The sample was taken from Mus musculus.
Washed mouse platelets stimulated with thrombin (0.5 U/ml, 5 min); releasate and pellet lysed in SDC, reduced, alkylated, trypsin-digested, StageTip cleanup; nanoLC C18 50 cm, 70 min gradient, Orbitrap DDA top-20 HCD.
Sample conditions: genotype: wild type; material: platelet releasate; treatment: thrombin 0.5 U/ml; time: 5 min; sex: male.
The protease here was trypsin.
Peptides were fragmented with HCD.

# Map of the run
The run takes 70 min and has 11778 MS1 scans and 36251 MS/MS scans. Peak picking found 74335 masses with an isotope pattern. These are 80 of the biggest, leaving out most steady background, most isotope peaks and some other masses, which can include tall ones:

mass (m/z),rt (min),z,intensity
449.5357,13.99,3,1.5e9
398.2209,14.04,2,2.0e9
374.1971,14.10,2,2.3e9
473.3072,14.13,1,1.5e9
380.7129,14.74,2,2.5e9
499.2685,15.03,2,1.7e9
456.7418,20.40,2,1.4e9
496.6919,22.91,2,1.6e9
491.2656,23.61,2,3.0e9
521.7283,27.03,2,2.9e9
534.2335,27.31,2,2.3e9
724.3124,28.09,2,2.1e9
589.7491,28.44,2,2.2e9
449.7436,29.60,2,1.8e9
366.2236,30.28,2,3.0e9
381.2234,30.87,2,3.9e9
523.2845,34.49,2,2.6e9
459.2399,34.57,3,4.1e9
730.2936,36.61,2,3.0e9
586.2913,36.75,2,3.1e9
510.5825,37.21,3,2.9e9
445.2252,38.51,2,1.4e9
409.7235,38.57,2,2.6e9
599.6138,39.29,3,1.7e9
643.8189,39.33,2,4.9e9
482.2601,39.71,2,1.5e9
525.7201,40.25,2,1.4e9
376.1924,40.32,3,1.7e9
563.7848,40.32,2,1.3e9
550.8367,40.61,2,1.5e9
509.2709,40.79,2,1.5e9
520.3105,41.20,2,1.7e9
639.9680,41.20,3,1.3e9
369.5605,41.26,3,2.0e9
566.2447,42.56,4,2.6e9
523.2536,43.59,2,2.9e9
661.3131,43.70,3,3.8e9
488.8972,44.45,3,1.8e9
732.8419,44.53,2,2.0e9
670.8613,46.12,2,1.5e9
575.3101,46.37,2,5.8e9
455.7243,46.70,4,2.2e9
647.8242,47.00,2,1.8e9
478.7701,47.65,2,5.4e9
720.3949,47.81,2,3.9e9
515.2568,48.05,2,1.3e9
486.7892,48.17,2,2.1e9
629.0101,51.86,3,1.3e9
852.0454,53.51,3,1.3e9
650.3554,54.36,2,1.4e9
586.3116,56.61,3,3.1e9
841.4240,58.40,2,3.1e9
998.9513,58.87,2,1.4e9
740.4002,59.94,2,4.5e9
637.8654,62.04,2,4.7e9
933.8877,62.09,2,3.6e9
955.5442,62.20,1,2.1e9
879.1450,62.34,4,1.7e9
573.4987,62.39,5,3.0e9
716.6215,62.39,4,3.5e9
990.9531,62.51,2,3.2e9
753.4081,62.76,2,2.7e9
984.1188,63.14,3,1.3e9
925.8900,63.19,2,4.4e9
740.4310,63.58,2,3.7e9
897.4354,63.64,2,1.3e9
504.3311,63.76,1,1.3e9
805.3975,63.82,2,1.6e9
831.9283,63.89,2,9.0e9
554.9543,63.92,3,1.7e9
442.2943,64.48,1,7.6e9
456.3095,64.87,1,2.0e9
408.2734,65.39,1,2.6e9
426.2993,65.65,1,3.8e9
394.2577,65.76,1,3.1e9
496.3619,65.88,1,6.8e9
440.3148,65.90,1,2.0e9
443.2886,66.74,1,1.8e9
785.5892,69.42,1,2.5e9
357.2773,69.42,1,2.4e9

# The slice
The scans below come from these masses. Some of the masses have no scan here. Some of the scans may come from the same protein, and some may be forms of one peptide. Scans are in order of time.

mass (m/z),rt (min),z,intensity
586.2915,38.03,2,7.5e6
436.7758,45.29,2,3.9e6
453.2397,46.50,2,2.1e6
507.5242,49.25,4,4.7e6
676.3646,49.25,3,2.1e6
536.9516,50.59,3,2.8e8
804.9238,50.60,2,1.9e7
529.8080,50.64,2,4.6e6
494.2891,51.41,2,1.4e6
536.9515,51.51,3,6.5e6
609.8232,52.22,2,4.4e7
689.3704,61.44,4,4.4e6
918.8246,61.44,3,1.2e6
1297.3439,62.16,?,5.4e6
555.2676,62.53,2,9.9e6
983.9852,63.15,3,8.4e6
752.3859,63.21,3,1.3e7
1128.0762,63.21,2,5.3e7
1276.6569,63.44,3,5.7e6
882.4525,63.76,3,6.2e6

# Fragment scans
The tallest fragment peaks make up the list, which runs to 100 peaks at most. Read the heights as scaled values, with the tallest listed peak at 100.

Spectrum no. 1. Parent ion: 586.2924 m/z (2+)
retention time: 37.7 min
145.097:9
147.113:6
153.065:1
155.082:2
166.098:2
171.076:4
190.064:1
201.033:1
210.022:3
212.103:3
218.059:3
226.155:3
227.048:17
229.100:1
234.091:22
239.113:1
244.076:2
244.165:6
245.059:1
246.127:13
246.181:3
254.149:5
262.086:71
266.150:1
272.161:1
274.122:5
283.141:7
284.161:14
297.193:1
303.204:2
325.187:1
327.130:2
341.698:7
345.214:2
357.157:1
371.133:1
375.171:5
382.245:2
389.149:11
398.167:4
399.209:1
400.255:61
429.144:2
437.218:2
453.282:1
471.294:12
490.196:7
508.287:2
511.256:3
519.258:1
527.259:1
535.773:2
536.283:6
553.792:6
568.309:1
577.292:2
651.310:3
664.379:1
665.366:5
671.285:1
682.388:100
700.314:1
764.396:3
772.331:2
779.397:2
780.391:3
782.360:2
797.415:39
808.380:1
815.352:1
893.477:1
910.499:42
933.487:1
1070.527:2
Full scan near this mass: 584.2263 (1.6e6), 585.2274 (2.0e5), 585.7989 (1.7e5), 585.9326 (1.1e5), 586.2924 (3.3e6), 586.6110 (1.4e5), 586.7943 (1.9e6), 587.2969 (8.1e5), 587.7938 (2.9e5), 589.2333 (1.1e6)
Annotation: 147.113 (y(1) +K) | 246.181 (y(2) +V) | 303.204 (y(3) +G) | 400.255 (y(4) +P) | 471.294 (y(5) +A) | 682.388 (y(7) +PN) | 341.698 (y(7)^2) | 797.415 (y(8) +D) | 399.209 (y(8)^2) | 910.499 (y(9) +L) | 1070.527 (y(10) +C[Carbamidomethyl]) | 535.773 (y(10)^2) | 262.086 (b(2) +TC[Carbamidomethyl]) | 375.171 (b(3) +L) | 490.196 (b(4) +D) | 772.331 (b(7) +PNA) | 382.245 (y(4)-H2O) | 568.309 (y(6)-NH3) | 665.366 (y(7)-NH3) | 779.397 (y(8)-H2O) | 780.391 (y(8)-NH3) | 893.477 (y(9)-NH3) | 527.259 (y(10)-NH3^2) | 244.076 (b(2)-H2O) | 357.157 (b(3)-H2O) | 234.091 (a(2)) | 577.292 (precursor-H2O^2) | 155.082 (int. PG) | 212.103 (int. PN) | 246.127 (int. C[Carbamidomethyl]L-CO) | 254.149 (int. PGV) | 274.122 (int. C[Carbamidomethyl]L) | 283.141 (int. PNA) | 325.187 (int. APGV) | 327.130 (int. DPN) | 389.149 (int. C[Carbamidomethyl]LD) | 398.167 (int. DPNA) | 437.218 (int. PNAPG) | 536.283 (int. PNAPGV)
Matches:
1) TC[Carbamidomethyl]LDPNAPGVK (prob. 99%)

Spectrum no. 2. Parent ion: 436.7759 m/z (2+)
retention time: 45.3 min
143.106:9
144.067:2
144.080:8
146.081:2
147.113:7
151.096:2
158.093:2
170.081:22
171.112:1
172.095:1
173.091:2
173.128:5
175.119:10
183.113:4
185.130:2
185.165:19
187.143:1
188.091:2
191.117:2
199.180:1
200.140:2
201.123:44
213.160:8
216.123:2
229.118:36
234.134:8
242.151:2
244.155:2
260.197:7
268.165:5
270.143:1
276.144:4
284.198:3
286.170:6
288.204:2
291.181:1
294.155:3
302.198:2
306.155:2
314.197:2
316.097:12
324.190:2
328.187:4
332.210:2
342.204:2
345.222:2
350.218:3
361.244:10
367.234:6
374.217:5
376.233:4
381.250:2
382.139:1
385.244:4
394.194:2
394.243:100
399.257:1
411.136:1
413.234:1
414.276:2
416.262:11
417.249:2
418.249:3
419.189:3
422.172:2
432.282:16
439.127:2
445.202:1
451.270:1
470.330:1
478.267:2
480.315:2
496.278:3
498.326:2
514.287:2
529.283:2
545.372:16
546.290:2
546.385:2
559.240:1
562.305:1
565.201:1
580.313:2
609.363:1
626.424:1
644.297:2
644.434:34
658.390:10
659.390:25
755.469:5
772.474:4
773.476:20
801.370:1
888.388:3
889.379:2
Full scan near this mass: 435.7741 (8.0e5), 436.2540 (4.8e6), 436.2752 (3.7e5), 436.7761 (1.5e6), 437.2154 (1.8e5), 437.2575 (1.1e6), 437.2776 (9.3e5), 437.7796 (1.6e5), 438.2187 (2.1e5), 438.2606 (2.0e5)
Annotation: 147.113 (y(1) +K) | 260.197 (y(2) +L) | 361.244 (y(3) +T) | 432.282 (y(4) +A) | 644.434 (y(6) +VI) | 773.476 (y(7) +E) | 229.118 (b(2) +VE) | 328.187 (b(3) +V) | 626.424 (y(6)-H2O) | 755.469 (y(7)-H2O) | 201.123 (a(2)) | 284.198 (int. VIA) | 324.190 (int. EVI-H2O) | 342.204 (int. EVI) | 385.244 (int. VIAT)
Matches:
1) VEVIATLK (prob. 99%)

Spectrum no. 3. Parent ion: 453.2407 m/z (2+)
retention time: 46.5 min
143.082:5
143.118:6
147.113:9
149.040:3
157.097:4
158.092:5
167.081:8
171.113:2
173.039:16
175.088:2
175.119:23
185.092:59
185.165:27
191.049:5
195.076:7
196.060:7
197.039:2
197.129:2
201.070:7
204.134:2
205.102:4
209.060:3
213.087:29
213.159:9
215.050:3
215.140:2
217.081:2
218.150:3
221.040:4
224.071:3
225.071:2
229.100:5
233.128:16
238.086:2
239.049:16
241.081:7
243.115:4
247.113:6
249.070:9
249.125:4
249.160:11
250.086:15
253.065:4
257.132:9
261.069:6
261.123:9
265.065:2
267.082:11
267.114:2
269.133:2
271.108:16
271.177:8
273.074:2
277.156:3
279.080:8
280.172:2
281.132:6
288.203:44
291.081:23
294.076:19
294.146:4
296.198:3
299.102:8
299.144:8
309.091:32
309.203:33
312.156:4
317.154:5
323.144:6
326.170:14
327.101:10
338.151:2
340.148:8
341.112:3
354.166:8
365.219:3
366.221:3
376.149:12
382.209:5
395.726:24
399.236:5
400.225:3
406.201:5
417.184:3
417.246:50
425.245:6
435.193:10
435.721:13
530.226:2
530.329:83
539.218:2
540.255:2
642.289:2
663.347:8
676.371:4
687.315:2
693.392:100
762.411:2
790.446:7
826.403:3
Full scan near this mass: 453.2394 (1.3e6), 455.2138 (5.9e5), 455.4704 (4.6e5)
Annotation: 175.119 (y(1) +R) | 288.203 (y(2) +L) | 417.246 (y(3) +E) | 530.329 (y(4) +I) | 693.392 (y(5) +Y) | 790.446 (y(6) +P) | 395.726 (y(6)^2) | 213.087 (b(2) +DP) | 376.149 (b(3) +Y) | 158.092 (y(1)-NH3) | 271.177 (y(2)-NH3) | 399.236 (y(3)-H2O) | 676.371 (y(5)-NH3) | 195.076 (b(2)-H2O) | 185.092 (a(2)) | 233.128 (int. PY-CO) | 249.160 (int. YI-CO) | 261.123 (int. PY) | 277.156 (int. YI)
Matches:
1) DPYIELR (prob. 99%)

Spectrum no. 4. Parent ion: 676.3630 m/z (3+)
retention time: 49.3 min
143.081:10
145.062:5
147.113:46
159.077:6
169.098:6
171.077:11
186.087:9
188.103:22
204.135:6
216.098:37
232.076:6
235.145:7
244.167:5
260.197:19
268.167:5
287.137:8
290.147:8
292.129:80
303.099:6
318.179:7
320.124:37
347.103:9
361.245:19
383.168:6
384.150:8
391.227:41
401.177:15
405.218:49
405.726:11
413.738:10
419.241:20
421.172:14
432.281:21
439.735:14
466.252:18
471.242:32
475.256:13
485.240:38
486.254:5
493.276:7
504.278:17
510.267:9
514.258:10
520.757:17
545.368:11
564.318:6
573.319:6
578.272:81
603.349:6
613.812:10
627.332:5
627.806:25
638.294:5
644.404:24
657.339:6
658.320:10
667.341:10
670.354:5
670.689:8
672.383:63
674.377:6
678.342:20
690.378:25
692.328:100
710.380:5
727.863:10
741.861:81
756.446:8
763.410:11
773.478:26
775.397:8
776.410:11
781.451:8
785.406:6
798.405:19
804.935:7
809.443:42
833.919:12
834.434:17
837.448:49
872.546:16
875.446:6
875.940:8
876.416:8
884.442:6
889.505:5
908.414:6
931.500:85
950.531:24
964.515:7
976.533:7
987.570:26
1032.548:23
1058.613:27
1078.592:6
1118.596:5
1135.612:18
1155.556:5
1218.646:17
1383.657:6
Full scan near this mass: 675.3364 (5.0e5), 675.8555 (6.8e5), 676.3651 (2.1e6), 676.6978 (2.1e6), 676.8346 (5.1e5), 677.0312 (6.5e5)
Relative to scan 2, the neutral mass is about 1154.53 Da heavier. Shared peaks include that scan's y(1), y(2), y(3), y(4) and y(7). Moved by the same mass: that scan's b(2) to 1383.657 (b(12) here).
Annotation: 147.113 (y(1) +K) | 260.197 (y(2) +L) | 361.245 (y(3) +T) | 432.281 (y(4) +A) | 545.368 (y(5) +I) | 773.478 (y(7) +EV) | 872.546 (y(8) +V) | 987.570 (y(9) +D) | 1058.613 (y(10) +A) | 1218.646 (y(11) +C[Carbamidomethyl]) | 804.935 (y(15)^2) | 964.515 (y(17)^2 +YR) | 419.241 (b(3) +VYR) | 573.319 (b(5) +PG) | 672.383 (b(6) +V) | 809.443 (b(7) +H) | 405.218 (b(7)^2) | 485.240 (b(8)^2 +C[Carbamidomethyl]) | 520.757 (b(9)^2 +A) | 578.272 (b(10)^2 +D) | 627.806 (b(11)^2 +V) | 1383.657 (b(12) +E) | 692.328 (b(12)^2) | 741.861 (b(13)^2 +V) | 798.405 (b(14)^2 +I) | 833.919 (b(15)^2 +A) | 884.442 (b(16)^2 +T) | 756.446 (y(7)-NH3) | 875.446 (b(16)-H2O^2) | 875.940 (b(16)-NH3^2) | 235.145 (a(2)) | 781.451 (a(7)) | 670.354 (precursor-H2O^3) | 670.689 (precursor-NH3^3) | 232.076 (int. C[Carbamidomethyl]A) | 347.103 (int. C[Carbamidomethyl]AD)
Matches:
1) VYRPGVHC[Carbamidomethyl]ADVEVIATLK (prob. 99%)

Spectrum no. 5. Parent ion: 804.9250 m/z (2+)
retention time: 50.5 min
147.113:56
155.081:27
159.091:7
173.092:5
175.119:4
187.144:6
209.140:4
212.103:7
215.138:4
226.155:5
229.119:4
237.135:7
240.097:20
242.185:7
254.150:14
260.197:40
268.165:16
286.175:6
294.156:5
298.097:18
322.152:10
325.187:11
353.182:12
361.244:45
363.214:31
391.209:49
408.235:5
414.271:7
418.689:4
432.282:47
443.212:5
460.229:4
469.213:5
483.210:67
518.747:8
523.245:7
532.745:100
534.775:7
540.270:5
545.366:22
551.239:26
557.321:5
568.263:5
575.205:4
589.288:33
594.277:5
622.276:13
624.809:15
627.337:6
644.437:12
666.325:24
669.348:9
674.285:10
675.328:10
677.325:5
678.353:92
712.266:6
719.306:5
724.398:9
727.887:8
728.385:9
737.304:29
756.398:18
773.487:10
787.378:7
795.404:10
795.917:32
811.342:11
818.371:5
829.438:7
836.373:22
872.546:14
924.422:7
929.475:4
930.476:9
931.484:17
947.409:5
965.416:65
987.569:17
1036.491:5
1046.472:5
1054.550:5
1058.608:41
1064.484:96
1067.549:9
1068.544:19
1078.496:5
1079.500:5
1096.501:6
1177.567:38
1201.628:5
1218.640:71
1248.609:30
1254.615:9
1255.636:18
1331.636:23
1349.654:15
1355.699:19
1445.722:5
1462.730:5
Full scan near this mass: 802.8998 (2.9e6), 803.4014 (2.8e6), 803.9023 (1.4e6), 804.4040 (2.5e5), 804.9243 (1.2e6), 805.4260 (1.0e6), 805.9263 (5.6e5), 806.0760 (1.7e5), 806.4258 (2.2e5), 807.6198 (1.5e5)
Compared with scan 4, the neutral mass is about 418.23 Da lighter. The peaks in common include that scan's y(2), y(3), y(4), y(5), y(8), y(9), y(10) and y(11). Moved by the same mass, divided by the ion's charge: scan 4's b(5) to 155.081 (b(2) here), b(6) to 254.150 (b(3) here), b(7) to 391.209 (b(4) here), b(11)^2 to 418.689 (b(8)^2 here), b(12) to 965.416 (b(9) here).
Annotation: 147.113 (y(1) +K) | 260.197 (y(2) +L) | 361.244 (y(3) +T) | 432.282 (y(4) +A) | 545.366 (y(5) +I) | 644.437 (y(6) +V) | 872.546 (y(8) +VE) | 987.569 (y(9) +D) | 1058.608 (y(10) +A) | 1218.640 (y(11) +C[Carbamidomethyl]) | 1355.699 (y(12) +H) | 678.353 (y(12)^2) | 727.887 (y(13)^2 +V) | 756.398 (y(14)^2 +G) | 155.081 (b(2) +PG) | 254.150 (b(3) +V) | 391.209 (b(4) +H) | 551.239 (b(5) +C[Carbamidomethyl]) | 622.276 (b(6) +A) | 737.304 (b(7) +D) | 836.373 (b(8) +V) | 418.689 (b(8)^2) | 965.416 (b(9) +E) | 483.210 (b(9)^2) | 1064.484 (b(10) +V) | 532.745 (b(10)^2) | 1177.567 (b(11) +I) | 589.288 (b(11)^2) | 1248.609 (b(12) +A) | 624.809 (b(12)^2) | 1349.654 (b(13) +T) | 675.328 (b(13)^2) | 1462.730 (b(14) +L) | 242.185 (y(2)-H2O) | 414.271 (y(4)-H2O) | 669.348 (y(12)-H2O^2) | 947.409 (b(9)-H2O) | 1046.472 (b(10)-H2O) | 1331.636 (b(13)-H2O) | 666.325 (b(13)-H2O^2) | 226.155 (a(3)) | 363.214 (a(4)) | 523.245 (a(5)) | 594.277 (a(6)) | 1036.491 (a(10)) | 795.917 (precursor-H2O^2) | 173.092 (int. AT) | 187.144 (int. TL-CO) | 209.140 (int. VH-CO) | 215.138 (int. TL) | 229.119 (int. VE) | 237.135 (int. VH) | 268.165 (int. IAT-H2O) | 286.175 (int. IAT) | 294.156 (int. GVH) | 298.097 (int. HC[Carbamidomethyl]) | 443.212 (int. DVEV) | 728.385 (y(13)^2 13C)
Matches:
1) PGVHC[Carbamidomethyl]ADVEVIATLK (prob. 99%)

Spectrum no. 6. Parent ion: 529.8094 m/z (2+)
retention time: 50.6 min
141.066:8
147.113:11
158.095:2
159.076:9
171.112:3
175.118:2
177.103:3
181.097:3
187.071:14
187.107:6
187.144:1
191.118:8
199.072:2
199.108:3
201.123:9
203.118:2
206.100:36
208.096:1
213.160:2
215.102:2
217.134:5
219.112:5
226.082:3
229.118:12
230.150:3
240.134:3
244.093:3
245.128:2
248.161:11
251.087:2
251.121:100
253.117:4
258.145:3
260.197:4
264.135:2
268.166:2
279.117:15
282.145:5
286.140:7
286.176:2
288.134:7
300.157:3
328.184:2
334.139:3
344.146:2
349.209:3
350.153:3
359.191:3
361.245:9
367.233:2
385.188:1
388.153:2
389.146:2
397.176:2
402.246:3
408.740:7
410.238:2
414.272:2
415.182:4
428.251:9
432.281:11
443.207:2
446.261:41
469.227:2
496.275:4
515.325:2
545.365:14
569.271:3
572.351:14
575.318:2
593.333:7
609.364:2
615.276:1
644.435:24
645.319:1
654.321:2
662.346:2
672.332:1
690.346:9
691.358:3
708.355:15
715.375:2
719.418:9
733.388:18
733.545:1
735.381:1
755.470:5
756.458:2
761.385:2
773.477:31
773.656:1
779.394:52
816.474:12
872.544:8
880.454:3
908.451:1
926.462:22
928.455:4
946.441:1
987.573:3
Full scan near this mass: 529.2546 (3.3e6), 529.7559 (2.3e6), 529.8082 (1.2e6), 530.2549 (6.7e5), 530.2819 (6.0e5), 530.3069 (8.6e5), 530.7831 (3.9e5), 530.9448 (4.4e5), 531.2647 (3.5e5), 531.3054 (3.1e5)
Against scan 2, the neutral mass is about 186.07 Da heavier. The peaks in common include that scan's y(1), y(2), y(3), y(4), y(6) and y(7). Shifted by that mass: scan 2's b(2) to 415.182 (b(4) here).
Annotation: 147.113 (y(1) +K) | 260.197 (y(2) +L) | 361.245 (y(3) +T) | 432.281 (y(4) +A) | 545.365 (y(5) +I) | 644.435 (y(6) +V) | 773.477 (y(7) +E) | 872.544 (y(8) +V) | 987.573 (y(9) +D) | 187.071 (b(2) +AD) | 286.140 (b(3) +V) | 415.182 (b(4) +E) | 414.272 (y(4)-H2O) | 755.470 (y(7)-H2O) | 756.458 (y(7)-NH3) | 397.176 (b(4)-H2O) | 159.076 (a(2)) | 258.145 (a(3)) | 268.166 (int. IAT-H2O) | 286.176 (int. IAT) | 344.146 (int. DVE)
Matches:
1) ADVEVIATLK (prob. 99%)

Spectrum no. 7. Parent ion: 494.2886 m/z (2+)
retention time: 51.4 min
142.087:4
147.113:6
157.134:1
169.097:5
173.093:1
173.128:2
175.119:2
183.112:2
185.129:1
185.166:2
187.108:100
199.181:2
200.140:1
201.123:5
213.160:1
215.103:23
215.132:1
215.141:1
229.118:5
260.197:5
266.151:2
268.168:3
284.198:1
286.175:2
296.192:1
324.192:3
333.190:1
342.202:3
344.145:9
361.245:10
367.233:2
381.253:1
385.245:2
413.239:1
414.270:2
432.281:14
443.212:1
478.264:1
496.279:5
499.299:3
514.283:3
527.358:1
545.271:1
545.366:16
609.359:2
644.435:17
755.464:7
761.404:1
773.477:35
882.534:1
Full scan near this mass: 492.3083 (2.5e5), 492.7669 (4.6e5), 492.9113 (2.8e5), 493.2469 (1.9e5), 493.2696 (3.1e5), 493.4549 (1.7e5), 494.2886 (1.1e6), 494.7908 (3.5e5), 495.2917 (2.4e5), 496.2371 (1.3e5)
Relative to scan 6, this peptide measures about 71.04 Da lighter. The peaks in common include scan 6's y(1), y(2), y(3), y(4), y(5), y(6) and y(7). Moved by the same mass: scan 6's b(3) to 215.103 (b(2) here), b(4) to 344.145 (b(3) here).
Annotation: 147.113 (y(1) +K) | 260.197 (y(2) +L) | 361.245 (y(3) +T) | 432.281 (y(4) +A) | 545.366 (y(5) +I) | 644.435 (y(6) +V) | 773.477 (y(7) +E) | 215.103 (b(2) +DV) | 344.145 (b(3) +E) | 443.212 (b(4) +V) | 414.270 (y(4)-H2O) | 527.358 (y(5)-H2O) | 755.464 (y(7)-H2O) | 187.108 (a(2)) | 157.134 (int. IA-CO) | 173.093 (int. AT) | 185.129 (int. IA) | 185.166 (int. VI-CO) | 201.123 (int. VE-CO) | 213.160 (int. VI) | 215.141 (int. TL) | 229.118 (int. VE) | 284.198 (int. VIA) | 286.175 (int. IAT) | 324.192 (int. EVI-H2O) | 342.202 (int. EVI) | 385.245 (int. VIAT) | 413.239 (int. EVIA)
Matches:
1) DVEVIATLK (prob. 99%)

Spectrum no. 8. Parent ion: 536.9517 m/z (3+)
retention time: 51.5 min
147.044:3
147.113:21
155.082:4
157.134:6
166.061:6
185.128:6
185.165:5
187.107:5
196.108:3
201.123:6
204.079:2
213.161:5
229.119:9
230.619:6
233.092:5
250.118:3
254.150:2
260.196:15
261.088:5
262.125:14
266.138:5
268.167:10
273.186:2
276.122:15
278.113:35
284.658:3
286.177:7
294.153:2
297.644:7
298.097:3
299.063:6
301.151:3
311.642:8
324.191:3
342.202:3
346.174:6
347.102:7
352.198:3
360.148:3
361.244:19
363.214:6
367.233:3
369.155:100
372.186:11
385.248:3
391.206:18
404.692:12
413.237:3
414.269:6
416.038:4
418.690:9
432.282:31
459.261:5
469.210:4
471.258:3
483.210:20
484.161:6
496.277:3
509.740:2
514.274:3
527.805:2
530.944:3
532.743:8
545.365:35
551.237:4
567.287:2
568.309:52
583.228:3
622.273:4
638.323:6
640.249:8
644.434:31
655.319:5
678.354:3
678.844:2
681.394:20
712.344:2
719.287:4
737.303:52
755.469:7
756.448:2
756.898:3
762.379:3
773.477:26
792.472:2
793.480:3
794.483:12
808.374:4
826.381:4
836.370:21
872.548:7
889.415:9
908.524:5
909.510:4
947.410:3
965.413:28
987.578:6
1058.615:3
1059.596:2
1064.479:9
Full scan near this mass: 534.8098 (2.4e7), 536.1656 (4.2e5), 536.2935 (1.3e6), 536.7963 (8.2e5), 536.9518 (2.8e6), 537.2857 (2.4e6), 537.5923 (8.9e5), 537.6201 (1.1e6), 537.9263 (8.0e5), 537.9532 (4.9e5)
The same neutral mass as scan 5, at another charge. Shared peaks include that scan's y(3), y(4), y(5), y(6), y(8), y(9), y(10) and y(12)^2.
Annotation: 147.113 (y(1) +K) | 260.196 (y(2) +L) | 361.244 (y(3) +T) | 432.282 (y(4) +A) | 545.365 (y(5) +I) | 273.186 (y(5)^2) | 644.434 (y(6) +V) | 773.477 (y(7) +E) | 872.548 (y(8) +V) | 987.578 (y(9) +D) | 1058.615 (y(10) +A) | 678.354 (y(12)^2 +HC[Carbamidomethyl]) | 155.082 (b(2) +PG) | 254.150 (b(3) +V) | 391.206 (b(4) +H) | 196.108 (b(4)^2) | 551.237 (b(5) +C[Carbamidomethyl]) | 276.122 (b(5)^2) | 622.273 (b(6) +A) | 311.642 (b(6)^2) | 737.303 (b(7) +D) | 369.155 (b(7)^2) | 836.370 (b(8) +V) | 418.690 (b(8)^2) | 965.413 (b(9) +E) | 483.210 (b(9)^2) | 1064.479 (b(10) +V) | 532.743 (b(10)^2) | 414.269 (y(4)-H2O) | 755.469 (y(7)-H2O) | 756.448 (y(7)-NH3) | 719.287 (b(7)-H2O) | 360.148 (b(7)-H2O^2) | 947.410 (b(9)-H2O) | 363.214 (a(4)) | 808.374 (a(8)) | 530.944 (precursor-H2O^3) | 157.134 (int. IA-CO) | 185.128 (int. IA) | 185.165 (int. VI-CO) | 201.123 (int. VE-CO) | 213.161 (int. VI) | 229.119 (int. VE) | 268.167 (int. IAT-H2O) | 286.177 (int. IAT) | 298.097 (int. HC[Carbamidomethyl]) | 324.191 (int. EVI-H2O) | 342.202 (int. EVI) | 347.102 (int. C[Carbamidomethyl]AD) | 413.237 (int. EVIA) | 484.161 (int. HC[Carbamidomethyl]AD)
Matches:
1) PGVHC[Carbamidomethyl]ADVEVIATLK (prob. 99%)

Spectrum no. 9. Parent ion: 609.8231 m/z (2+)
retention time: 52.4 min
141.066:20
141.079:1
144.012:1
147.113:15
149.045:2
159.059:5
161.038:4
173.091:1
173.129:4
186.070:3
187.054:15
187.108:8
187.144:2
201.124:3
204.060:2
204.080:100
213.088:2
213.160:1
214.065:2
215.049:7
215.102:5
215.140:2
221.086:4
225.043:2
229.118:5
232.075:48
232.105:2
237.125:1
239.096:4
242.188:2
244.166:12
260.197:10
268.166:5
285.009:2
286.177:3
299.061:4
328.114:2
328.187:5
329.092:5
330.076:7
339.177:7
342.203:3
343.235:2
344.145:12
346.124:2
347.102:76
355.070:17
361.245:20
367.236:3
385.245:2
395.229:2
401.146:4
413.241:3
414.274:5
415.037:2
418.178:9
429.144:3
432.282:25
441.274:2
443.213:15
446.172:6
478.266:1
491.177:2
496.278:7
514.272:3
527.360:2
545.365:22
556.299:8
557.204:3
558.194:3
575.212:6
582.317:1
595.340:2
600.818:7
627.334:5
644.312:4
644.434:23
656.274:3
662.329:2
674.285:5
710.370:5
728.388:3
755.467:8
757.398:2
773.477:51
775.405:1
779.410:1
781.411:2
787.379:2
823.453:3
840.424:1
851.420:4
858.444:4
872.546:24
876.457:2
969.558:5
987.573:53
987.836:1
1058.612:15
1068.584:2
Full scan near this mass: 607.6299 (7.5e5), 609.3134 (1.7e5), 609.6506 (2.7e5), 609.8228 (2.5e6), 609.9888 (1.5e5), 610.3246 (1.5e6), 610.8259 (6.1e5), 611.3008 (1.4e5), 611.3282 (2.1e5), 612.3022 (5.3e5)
Relative to scan 6, this peptide measures about 160.03 Da heavier. Recurring here: scan 6's y(2), y(3), y(4), y(5), y(6), y(7), y(8) and y(9). Moved by the same mass: scan 6's b(2) to 347.102 (b(3) here), b(3) to 446.172 (b(4) here), b(4) to 575.212 (b(5) here).
Annotation: 147.113 (y(1) +K) | 260.197 (y(2) +L) | 361.245 (y(3) +T) | 432.282 (y(4) +A) | 545.365 (y(5) +I) | 644.434 (y(6) +V) | 773.477 (y(7) +E) | 872.546 (y(8) +V) | 987.573 (y(9) +D) | 1058.612 (y(10) +A) | 232.075 (b(2) +C[Carbamidomethyl]A) | 347.102 (b(3) +D) | 446.172 (b(4) +V) | 575.212 (b(5) +E) | 674.285 (b(6) +V) | 242.188 (y(2)-H2O) | 343.235 (y(3)-H2O) | 414.274 (y(4)-H2O) | 527.360 (y(5)-H2O) | 755.467 (y(7)-H2O) | 969.558 (y(9)-H2O) | 214.065 (b(2)-H2O) | 329.092 (b(3)-H2O) | 557.204 (b(5)-H2O) | 656.274 (b(6)-H2O) | 204.080 (a(2)) | 418.178 (a(4)) | 600.818 (precursor-H2O^2) | 173.091 (int. AT) | 187.108 (int. DV-CO) | 187.144 (int. TL-CO) | 201.124 (int. VE-CO) | 213.160 (int. VI) | 215.102 (int. DV) | 215.140 (int. TL) | 229.118 (int. VE) | 268.166 (int. IAT-H2O) | 286.177 (int. IAT) | 328.187 (int. VEV) | 342.203 (int. EVI) | 344.145 (int. DVE) | 385.245 (int. VIAT) | 413.241 (int. EVIA) | 441.274 (int. VEVI) | 443.213 (int. DVEV)
Matches:
1) C[Carbamidomethyl]ADVEVIATLK (prob. 99%)

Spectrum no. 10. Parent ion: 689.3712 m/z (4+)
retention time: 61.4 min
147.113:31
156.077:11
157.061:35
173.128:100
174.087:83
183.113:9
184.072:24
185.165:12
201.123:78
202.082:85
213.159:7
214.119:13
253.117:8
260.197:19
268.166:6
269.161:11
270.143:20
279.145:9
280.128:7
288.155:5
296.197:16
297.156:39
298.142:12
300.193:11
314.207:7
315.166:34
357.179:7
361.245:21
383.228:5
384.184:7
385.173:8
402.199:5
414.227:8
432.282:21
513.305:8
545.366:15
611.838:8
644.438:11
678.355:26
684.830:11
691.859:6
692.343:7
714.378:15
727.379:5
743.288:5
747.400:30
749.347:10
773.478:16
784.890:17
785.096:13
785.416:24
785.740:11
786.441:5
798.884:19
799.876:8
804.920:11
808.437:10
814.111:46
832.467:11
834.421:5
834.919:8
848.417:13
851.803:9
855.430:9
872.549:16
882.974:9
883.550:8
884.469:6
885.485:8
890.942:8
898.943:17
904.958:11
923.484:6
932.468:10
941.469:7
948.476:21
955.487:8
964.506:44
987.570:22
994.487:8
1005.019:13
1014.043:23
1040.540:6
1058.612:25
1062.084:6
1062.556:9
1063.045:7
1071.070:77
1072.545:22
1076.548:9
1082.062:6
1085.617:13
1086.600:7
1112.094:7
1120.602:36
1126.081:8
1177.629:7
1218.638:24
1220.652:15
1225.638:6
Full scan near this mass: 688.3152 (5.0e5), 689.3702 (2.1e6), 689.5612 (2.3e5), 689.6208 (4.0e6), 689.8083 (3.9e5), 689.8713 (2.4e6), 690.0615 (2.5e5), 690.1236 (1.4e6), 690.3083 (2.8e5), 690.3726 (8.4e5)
Against scan 4, the neutral mass is about 727.39 Da heavier. Shared peaks include that scan's y(5), y(7), y(8), y(9), y(10), y(11), y(15)^2 and y(17)^2.
Annotation: 147.113 (y(1) +K) | 260.197 (y(2) +L) | 361.245 (y(3) +T) | 432.282 (y(4) +A) | 545.366 (y(5) +I) | 644.438 (y(6) +V) | 773.478 (y(7) +E) | 872.549 (y(8) +V) | 987.570 (y(9) +D) | 1058.612 (y(10) +A) | 1218.638 (y(11) +C[Carbamidomethyl]) | 678.355 (y(12)^2 +H) | 804.920 (y(15)^2 +PGV) | 882.974 (y(16)^2 +R) | 964.506 (y(17)^2 +Y) | 1014.043 (y(18)^2 +V) | 1071.070 (y(19)^2 +N) | 714.378 (y(19)^3) | 1120.602 (y(20)^2 +V) | 747.400 (y(20)^3) | 785.096 (y(21)^3 +L) | 1220.652 (y(22)^2 +S) | 814.111 (y(22)^3) | 851.803 (y(23)^3 +I) | 202.082 (b(2) +NS) | 315.166 (b(3) +I) | 402.199 (b(4) +S) | 314.207 (y(6)-NH3^2) | 1062.556 (y(19)-NH3^2) | 1112.094 (y(20)-NH3^2) | 184.072 (b(2)-H2O) | 297.156 (b(3)-H2O) | 298.142 (b(3)-NH3) | 385.173 (b(4)-NH3) | 174.087 (a(2)) | 173.128 (int. SI-CO) | 183.113 (int. SI-H2O) | 185.165 (int. LV-CO) | 201.123 (int. SI) | 213.159 (int. LV) | 214.119 (int. VN) | 270.143 (int. SIS-H2O) | 288.155 (int. SIS) | 300.193 (int. SLV)
Matches:
1) NSISLVNVYRPGVHC[Carbamidomethyl]ADVEVIATLK (prob. 99%)

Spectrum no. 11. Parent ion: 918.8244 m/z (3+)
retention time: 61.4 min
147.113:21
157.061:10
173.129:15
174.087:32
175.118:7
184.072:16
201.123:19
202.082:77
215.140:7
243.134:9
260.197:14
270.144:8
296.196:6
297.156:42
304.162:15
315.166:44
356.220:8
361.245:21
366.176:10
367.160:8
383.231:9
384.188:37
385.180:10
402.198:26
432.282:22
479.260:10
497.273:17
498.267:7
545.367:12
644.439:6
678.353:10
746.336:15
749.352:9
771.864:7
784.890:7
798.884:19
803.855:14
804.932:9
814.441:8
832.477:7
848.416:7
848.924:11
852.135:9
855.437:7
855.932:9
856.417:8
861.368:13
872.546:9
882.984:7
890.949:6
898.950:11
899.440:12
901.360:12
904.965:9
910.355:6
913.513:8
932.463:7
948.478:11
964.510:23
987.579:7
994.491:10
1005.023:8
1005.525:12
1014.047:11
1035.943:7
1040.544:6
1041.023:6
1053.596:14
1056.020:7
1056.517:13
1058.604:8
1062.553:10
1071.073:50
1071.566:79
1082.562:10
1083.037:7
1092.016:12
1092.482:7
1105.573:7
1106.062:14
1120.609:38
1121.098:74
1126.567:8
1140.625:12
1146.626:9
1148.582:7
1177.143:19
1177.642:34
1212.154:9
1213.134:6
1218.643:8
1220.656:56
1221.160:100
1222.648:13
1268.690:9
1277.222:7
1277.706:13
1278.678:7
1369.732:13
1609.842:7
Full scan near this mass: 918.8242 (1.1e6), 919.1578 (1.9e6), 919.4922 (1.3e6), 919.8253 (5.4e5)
Same neutral mass as scan 10, in a different charge state and at about the same time. The peaks in common include that scan's y(12)^2, y(15)^2, y(16)^2, y(17)^2, y(18)^2, y(19)^2, y(20)^2 and y(22)^2.
Annotation: 147.113 (y(1) +K) | 260.197 (y(2) +L) | 361.245 (y(3) +T) | 432.282 (y(4) +A) | 545.367 (y(5) +I) | 644.439 (y(6) +V) | 872.546 (y(8) +VE) | 987.579 (y(9) +D) | 1058.604 (y(10) +A) | 1218.643 (y(11) +C[Carbamidomethyl]) | 678.353 (y(12)^2 +H) | 804.932 (y(15)^2 +PGV) | 882.984 (y(16)^2 +R) | 964.510 (y(17)^2 +Y) | 1014.047 (y(18)^2 +V) | 1071.073 (y(19)^2 +N) | 1120.609 (y(20)^2 +V) | 1177.143 (y(21)^2 +L) | 1220.656 (y(22)^2 +S) | 202.082 (b(2) +NS) | 315.166 (b(3) +I) | 402.198 (b(4) +S) | 1146.626 (b(10)) | 848.924 (b(15)^2) | 1056.020 (b(19)^2) | 1105.573 (b(20)^2 +V) | 1005.023 (y(18)-H2O^2) | 1005.525 (y(18)-NH3^2) | 1062.553 (y(19)-NH3^2) | 1212.154 (y(22)-NH3^2) | 1268.690 (y(23)-NH3^2) | 184.072 (b(2)-H2O) | 297.156 (b(3)-H2O) | 384.188 (b(4)-H2O) | 497.273 (b(5)-H2O) | 174.087 (a(2)) | 173.129 (int. SI-CO) | 201.123 (int. SI) | 215.140 (int. TL) | 1056.517 (b(19)^2 13C) | 1071.566 (y(19)^2 13C) | 1177.642 (y(21)^2 13C) | 1221.160 (y(22)^2 13C)
Matches:
1) NSISLVNVYRPGVHC[Carbamidomethyl]ADVEVIATLK (prob. 99%)

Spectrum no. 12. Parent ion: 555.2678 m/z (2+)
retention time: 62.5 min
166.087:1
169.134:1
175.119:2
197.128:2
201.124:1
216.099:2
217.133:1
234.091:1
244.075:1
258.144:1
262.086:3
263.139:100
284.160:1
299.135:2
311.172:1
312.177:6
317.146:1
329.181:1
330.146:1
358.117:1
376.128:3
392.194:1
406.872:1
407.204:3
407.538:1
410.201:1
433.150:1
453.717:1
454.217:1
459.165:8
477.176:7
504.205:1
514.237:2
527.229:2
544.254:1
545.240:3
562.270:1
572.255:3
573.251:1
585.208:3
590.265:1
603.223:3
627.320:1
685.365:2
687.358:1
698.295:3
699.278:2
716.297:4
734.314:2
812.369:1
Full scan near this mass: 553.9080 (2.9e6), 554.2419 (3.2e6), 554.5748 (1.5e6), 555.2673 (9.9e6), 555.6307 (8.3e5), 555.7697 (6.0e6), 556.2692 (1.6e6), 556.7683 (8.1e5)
Annotation: 166.087 (y(1) +F) | 263.139 (y(2) +P) | 262.086 (b(2) +C[Carbamidomethyl]T) | 376.128 (b(3) +N) | 477.176 (b(4) +T) | 590.265 (b(5) +I) | 734.314 (b(7) +SG) | 244.075 (b(2)-H2O) | 358.117 (b(3)-H2O) | 459.165 (b(4)-H2O) | 572.255 (b(5)-H2O) | 716.297 (b(7)-H2O) | 234.091 (a(2)) | 201.124 (int. IS) | 216.099 (int. TN) | 258.144 (int. ISG) | 299.135 (int. TNT-H2O) | 311.172 (int. NTI-H2O) | 317.146 (int. TNT) | 329.181 (int. NTI)
Matches:
1) C[Carbamidomethyl]TNTISGIPF (prob. 99%)

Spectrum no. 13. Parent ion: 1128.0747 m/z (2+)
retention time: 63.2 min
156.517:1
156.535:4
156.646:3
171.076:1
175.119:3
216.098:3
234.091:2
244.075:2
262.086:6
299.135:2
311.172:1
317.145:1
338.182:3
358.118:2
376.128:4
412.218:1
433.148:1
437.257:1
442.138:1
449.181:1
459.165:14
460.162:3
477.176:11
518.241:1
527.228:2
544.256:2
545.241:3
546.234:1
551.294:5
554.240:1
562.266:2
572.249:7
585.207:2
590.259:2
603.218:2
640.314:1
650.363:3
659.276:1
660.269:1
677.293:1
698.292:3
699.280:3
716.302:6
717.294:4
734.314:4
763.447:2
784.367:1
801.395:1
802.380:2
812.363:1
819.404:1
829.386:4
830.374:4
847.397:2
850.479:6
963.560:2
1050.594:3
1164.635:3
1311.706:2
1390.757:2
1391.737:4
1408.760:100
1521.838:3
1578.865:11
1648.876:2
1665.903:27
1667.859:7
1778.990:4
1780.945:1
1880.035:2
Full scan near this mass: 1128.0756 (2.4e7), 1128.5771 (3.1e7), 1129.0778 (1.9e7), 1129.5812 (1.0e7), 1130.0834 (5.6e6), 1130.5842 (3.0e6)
Relative to scan 12, the neutral mass is about 1145.61 Da heavier. Recurring here: that scan's b(2), b(3), b(4), b(5) and b(7). Moved by the same mass: that scan's y(1) to 1311.706 (y(11) here), y(2) to 1408.760 (y(12) here).
Annotation: 175.119 (y(1) +R) | 338.182 (y(2) +Y) | 551.294 (y(4) +NV) | 650.363 (y(5) +V) | 763.447 (y(6) +L) | 850.479 (y(7) +S) | 963.560 (y(8) +I) | 1050.594 (y(9) +S) | 1164.635 (y(10) +N) | 1311.706 (y(11) +F) | 1408.760 (y(12) +P) | 1521.838 (y(13) +I) | 1578.865 (y(14) +G) | 1665.903 (y(15) +S) | 1778.990 (y(16) +I) | 1880.035 (y(17) +T) | 262.086 (b(2) +C[Carbamidomethyl]T) | 376.128 (b(3) +N) | 477.176 (b(4) +T) | 590.259 (b(5) +I) | 677.293 (b(6) +S) | 734.314 (b(7) +G) | 847.397 (b(8) +I) | 1390.757 (y(12)-H2O) | 1391.737 (y(12)-NH3) | 1648.876 (y(15)-NH3) | 244.075 (b(2)-H2O) | 358.118 (b(3)-H2O) | 459.165 (b(4)-H2O) | 572.249 (b(5)-H2O) | 659.276 (b(6)-H2O) | 660.269 (b(6)-NH3) | 716.302 (b(7)-H2O) | 717.294 (b(7)-NH3) | 829.386 (b(8)-H2O) | 830.374 (b(8)-NH3) | 234.091 (a(2)) | 449.181 (a(4)) | 562.266 (a(5)) | 819.404 (a(8)) | 216.098 (int. TN) | 299.135 (int. TNT-H2O) | 317.145 (int. TNT)
Matches:
1) C[Carbamidomethyl]TNTISGIPFNSISLVNVYR (prob. 99%)

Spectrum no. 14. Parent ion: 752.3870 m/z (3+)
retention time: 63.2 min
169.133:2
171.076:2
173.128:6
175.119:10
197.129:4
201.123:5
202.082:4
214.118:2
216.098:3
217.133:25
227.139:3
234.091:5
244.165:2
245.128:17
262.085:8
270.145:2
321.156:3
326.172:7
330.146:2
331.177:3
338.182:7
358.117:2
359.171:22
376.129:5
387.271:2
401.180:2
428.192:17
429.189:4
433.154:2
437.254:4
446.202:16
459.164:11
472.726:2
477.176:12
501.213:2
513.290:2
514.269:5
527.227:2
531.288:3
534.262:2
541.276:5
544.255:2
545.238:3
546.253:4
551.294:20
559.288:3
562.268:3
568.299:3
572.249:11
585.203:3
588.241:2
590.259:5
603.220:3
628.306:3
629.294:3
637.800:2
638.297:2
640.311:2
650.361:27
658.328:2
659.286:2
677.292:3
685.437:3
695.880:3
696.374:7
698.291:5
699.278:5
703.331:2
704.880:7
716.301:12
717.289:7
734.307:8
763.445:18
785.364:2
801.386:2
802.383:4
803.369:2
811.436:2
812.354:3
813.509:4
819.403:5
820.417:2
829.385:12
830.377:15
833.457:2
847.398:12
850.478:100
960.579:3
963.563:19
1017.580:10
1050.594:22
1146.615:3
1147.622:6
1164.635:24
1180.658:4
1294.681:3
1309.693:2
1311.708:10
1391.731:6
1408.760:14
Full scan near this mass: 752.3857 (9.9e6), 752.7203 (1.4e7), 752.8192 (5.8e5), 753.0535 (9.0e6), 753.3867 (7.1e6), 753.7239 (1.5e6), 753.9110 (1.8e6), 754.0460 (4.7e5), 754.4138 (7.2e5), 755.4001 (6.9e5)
Same neutral mass as scan 13, at another charge and at about the same time. The peaks in common include that scan's y(5), y(6), y(7), y(8), y(9), y(10), y(11) and y(12).
Annotation: 175.119 (y(1) +R) | 338.182 (y(2) +Y) | 437.254 (y(3) +V) | 551.294 (y(4) +N) | 650.361 (y(5) +V) | 763.445 (y(6) +L) | 850.478 (y(7) +S) | 963.563 (y(8) +I) | 1050.594 (y(9) +S) | 1164.635 (y(10) +N) | 1311.708 (y(11) +F) | 1408.760 (y(12) +P) | 704.880 (y(12)^2) | 833.457 (y(15)^2 +SGI) | 262.085 (b(2) +C[Carbamidomethyl]T) | 376.129 (b(3) +N) | 477.176 (b(4) +T) | 590.259 (b(5) +I) | 677.292 (b(6) +S) | 734.307 (b(7) +G) | 847.398 (b(8) +I) | 321.156 (y(2)-NH3) | 534.262 (y(4)-NH3) | 1294.681 (y(11)-NH3) | 1391.731 (y(12)-NH3) | 695.880 (y(12)-H2O^2) | 696.374 (y(12)-NH3^2) | 358.117 (b(3)-H2O) | 459.164 (b(4)-H2O) | 572.249 (b(5)-H2O) | 659.286 (b(6)-H2O) | 716.301 (b(7)-H2O) | 717.289 (b(7)-NH3) | 829.385 (b(8)-H2O) | 830.377 (b(8)-NH3) | 234.091 (a(2)) | 562.268 (a(5)) | 819.403 (a(8)) | 173.128 (int. IS-CO) | 201.123 (int. IS) | 202.082 (int. NS) | 214.118 (int. VN) | 216.098 (int. TN) | 217.133 (int. PF-CO) | 245.128 (int. PF) | 359.171 (int. PFN) | 446.202 (int. PFNS) | 559.288 (int. PFNSI)
Matches:
1) C[Carbamidomethyl]TNTISGIPFNSISLVNVYR (prob. 99%)

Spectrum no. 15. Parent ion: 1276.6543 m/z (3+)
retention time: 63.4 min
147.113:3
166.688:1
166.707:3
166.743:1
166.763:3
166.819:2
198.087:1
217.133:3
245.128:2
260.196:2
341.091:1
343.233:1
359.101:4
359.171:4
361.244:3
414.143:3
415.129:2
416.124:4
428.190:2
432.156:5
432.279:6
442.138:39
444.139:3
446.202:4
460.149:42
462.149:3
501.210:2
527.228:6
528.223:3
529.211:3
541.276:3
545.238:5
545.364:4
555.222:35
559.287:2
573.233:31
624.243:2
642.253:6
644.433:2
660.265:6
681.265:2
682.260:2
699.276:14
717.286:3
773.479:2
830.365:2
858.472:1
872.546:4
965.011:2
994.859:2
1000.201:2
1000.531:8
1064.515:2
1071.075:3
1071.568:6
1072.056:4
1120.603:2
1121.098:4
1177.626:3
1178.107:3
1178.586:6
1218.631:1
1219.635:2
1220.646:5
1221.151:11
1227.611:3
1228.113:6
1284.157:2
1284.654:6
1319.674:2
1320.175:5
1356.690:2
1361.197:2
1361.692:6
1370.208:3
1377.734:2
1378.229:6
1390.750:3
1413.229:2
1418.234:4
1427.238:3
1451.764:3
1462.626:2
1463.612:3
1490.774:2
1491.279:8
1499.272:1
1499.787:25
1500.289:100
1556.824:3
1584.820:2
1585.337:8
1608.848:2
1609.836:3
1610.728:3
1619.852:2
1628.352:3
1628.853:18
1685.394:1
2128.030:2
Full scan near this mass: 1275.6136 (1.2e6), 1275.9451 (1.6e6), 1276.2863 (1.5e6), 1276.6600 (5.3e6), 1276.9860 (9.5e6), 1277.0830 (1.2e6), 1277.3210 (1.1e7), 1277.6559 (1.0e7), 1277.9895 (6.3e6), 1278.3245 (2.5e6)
Relative to scan 10, this peptide measures about 1073.49 Da heavier. The peaks in common include that scan's y(5), y(6), y(7), y(8), y(11), y(19)^2, y(20)^2 and y(22)^2.
Annotation: 147.113 (y(1) +K) | 260.196 (y(2) +L) | 361.244 (y(3) +T) | 432.279 (y(4) +A) | 545.364 (y(5) +I) | 644.433 (y(6) +V) | 773.479 (y(7) +E) | 872.546 (y(8) +V) | 1218.631 (y(11) +C[Carbamidomethyl]AD) | 1608.848 (y(15)) | 1071.075 (y(19)^2) | 1120.603 (y(20)^2 +V) | 1220.646 (y(22)^2 +SL) | 1377.734 (y(25)^2 +NSI) | 1499.787 (y(27)^2 +PF) | 1584.820 (y(29)^2 +GI) | 1628.352 (y(30)^2 +S) | 359.101 (b(3) +C[Pyro-carbamidomethyl]TN) | 460.149 (b(4) +T) | 573.233 (b(5) +I) | 660.265 (b(6) +S) | 717.286 (b(7) +G) | 830.365 (b(8) +I) | 343.233 (y(3)-H2O) | 1490.774 (y(27)-H2O^2) | 1491.279 (y(27)-NH3^2) | 1619.852 (y(30)-NH3^2) | 341.091 (b(3)-H2O) | 442.138 (b(4)-H2O) | 555.222 (b(5)-H2O) | 642.253 (b(6)-H2O) | 699.276 (b(7)-H2O) | 1178.586 (b(22)-H2O^2) | 1228.113 (b(23)-H2O^2) | 432.156 (a(4)) | 545.238 (a(5)) | 217.133 (int. PF-CO) | 245.128 (int. PF) | 359.171 (int. PFN) | 446.202 (int. PFNS) | 559.287 (int. PFNSI) | 1071.568 (y(19)^2 13C) | 1121.098 (y(20)^2 13C) | 1219.635 (y(11) 13C) | 1221.151 (y(22)^2 13C) | 1378.229 (y(25)^2 13C)
Matches:
1) C[Pyro-carbamidomethyl]TNTISGIPFNSISLVNVYRPGVHC[Carbamidomethyl]ADVEVIATLK (prob. 70%)

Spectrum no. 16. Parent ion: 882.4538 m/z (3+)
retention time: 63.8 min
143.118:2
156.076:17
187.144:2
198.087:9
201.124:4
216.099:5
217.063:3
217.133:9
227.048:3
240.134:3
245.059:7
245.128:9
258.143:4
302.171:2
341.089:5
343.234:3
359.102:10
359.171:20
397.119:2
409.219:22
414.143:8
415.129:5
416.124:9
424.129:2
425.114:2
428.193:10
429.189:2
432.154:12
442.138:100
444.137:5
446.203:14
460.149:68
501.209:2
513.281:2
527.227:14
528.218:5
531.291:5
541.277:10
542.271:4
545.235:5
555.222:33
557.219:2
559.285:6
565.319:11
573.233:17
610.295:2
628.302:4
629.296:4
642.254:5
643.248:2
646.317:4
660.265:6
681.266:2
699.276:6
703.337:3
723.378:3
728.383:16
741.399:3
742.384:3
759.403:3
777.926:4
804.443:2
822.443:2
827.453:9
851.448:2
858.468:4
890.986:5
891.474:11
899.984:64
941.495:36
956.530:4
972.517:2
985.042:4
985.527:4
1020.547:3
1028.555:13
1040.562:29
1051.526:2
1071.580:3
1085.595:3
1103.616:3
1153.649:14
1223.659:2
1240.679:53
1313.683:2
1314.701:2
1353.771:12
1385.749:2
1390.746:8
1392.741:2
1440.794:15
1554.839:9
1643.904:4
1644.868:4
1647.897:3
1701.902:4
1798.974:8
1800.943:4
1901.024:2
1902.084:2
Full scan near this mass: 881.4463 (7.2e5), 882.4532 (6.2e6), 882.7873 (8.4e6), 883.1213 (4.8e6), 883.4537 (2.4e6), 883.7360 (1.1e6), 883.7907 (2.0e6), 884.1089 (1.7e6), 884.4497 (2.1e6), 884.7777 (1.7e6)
Compared with scan 14, this peptide measures about 390.20 Da heavier. Shifted by that mass: scan 14's y(1) to 565.319 (y(5) here), y(2) to 728.383 (y(6) here), y(3) to 827.453 (y(7) here), y(4) to 941.495 (y(8) here), y(5) to 1040.562 (y(9) here).
Annotation: 156.076 (y(1) +H) | 409.219 (y(4) +PGV) | 565.319 (y(5) +R) | 728.383 (y(6) +Y) | 827.453 (y(7) +V) | 941.495 (y(8) +N) | 1040.562 (y(9) +V) | 1153.649 (y(10) +L) | 1240.679 (y(11) +S) | 1353.771 (y(12) +I) | 1440.794 (y(13) +S) | 1554.839 (y(14) +N) | 777.926 (y(14)^2) | 1701.902 (y(15) +F) | 851.448 (y(15)^2) | 1798.974 (y(16) +P) | 899.984 (y(16)^2) | 956.530 (y(17)^2 +I) | 985.042 (y(18)^2 +G) | 1028.555 (y(19)^2 +S) | 1223.659 (y(11)-NH3) | 890.986 (y(16)-H2O^2) | 891.474 (y(16)-NH3^2) | 359.102 (b(3)-NH3) | 460.149 (b(4)-NH3) | 573.233 (b(5)-NH3) | 660.265 (b(6)-NH3) | 198.087 (int. TN-H2O) | 201.124 (int. IS) | 216.099 (int. TN) | 217.133 (int. PF-CO) | 240.134 (int. ISG-H2O) | 245.128 (int. PF) | 258.143 (int. ISG) | 302.171 (int. TIS) | 359.171 (int. PFN) | 446.203 (int. PFNS) | 559.285 (int. PFNSI) | 646.317 (int. PFNSIS)
Matches:
1) C[Carbamidomethyl]TNTISGIPFNSISLVNVYRPGVH (prob. 99%)

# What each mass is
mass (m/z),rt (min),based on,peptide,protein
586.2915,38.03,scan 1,TC[Carbamidomethyl]LDPNAPGVK,Ppbp
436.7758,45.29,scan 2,VEVIATLK,Ppbp
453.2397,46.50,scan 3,DPYIELR,Ppbp
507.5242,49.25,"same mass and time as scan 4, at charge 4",VYRPGVHC[Carbamidomethyl]ADVEVIATLK,Ppbp
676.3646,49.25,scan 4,VYRPGVHC[Carbamidomethyl]ADVEVIATLK,Ppbp
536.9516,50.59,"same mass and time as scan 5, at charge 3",PGVHC[Carbamidomethyl]ADVEVIATLK,Ppbp
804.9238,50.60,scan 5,PGVHC[Carbamidomethyl]ADVEVIATLK,Ppbp
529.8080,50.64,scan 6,ADVEVIATLK,Ppbp
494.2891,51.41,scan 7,DVEVIATLK,Ppbp
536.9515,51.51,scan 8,PGVHC[Carbamidomethyl]ADVEVIATLK,Ppbp
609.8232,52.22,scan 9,C[Carbamidomethyl]ADVEVIATLK,Ppbp
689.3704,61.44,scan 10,NSISLVNVYRPGVHC[Carbamidomethyl]ADVEVIATLK,Ppbp
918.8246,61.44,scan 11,NSISLVNVYRPGVHC[Carbamidomethyl]ADVEVIATLK,Ppbp
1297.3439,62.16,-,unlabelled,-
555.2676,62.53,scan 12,C[Carbamidomethyl]TNTISGIPF,Ppbp
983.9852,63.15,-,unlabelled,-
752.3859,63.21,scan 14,C[Carbamidomethyl]TNTISGIPFNSISLVNVYR,Ppbp
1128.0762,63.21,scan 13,C[Carbamidomethyl]TNTISGIPFNSISLVNVYR,Ppbp
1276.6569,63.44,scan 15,C[Pyro-carbamidomethyl]TNTISGIPFNSISLVNVYRPGVHC[Carbamidomethyl]ADVEVIATLK (uncertain),"Ppbp, if the peptide is right"
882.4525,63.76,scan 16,C[Carbamidomethyl]TNTISGIPFNSISLVNVYRPGVH,Ppbp

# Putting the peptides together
- Scans 1, 2, 3, 4, 5, 6, 7, 8, 9, 10, 11, 12, 13, 14 and 16: 12 peptides of Chemokine subfamily B Cys-X-Cys (Ppbp, Q9EQI5). These scans cover residues 45-51, 54-88 and 93-103 of its 113 residues. Scan 15 may belong here too.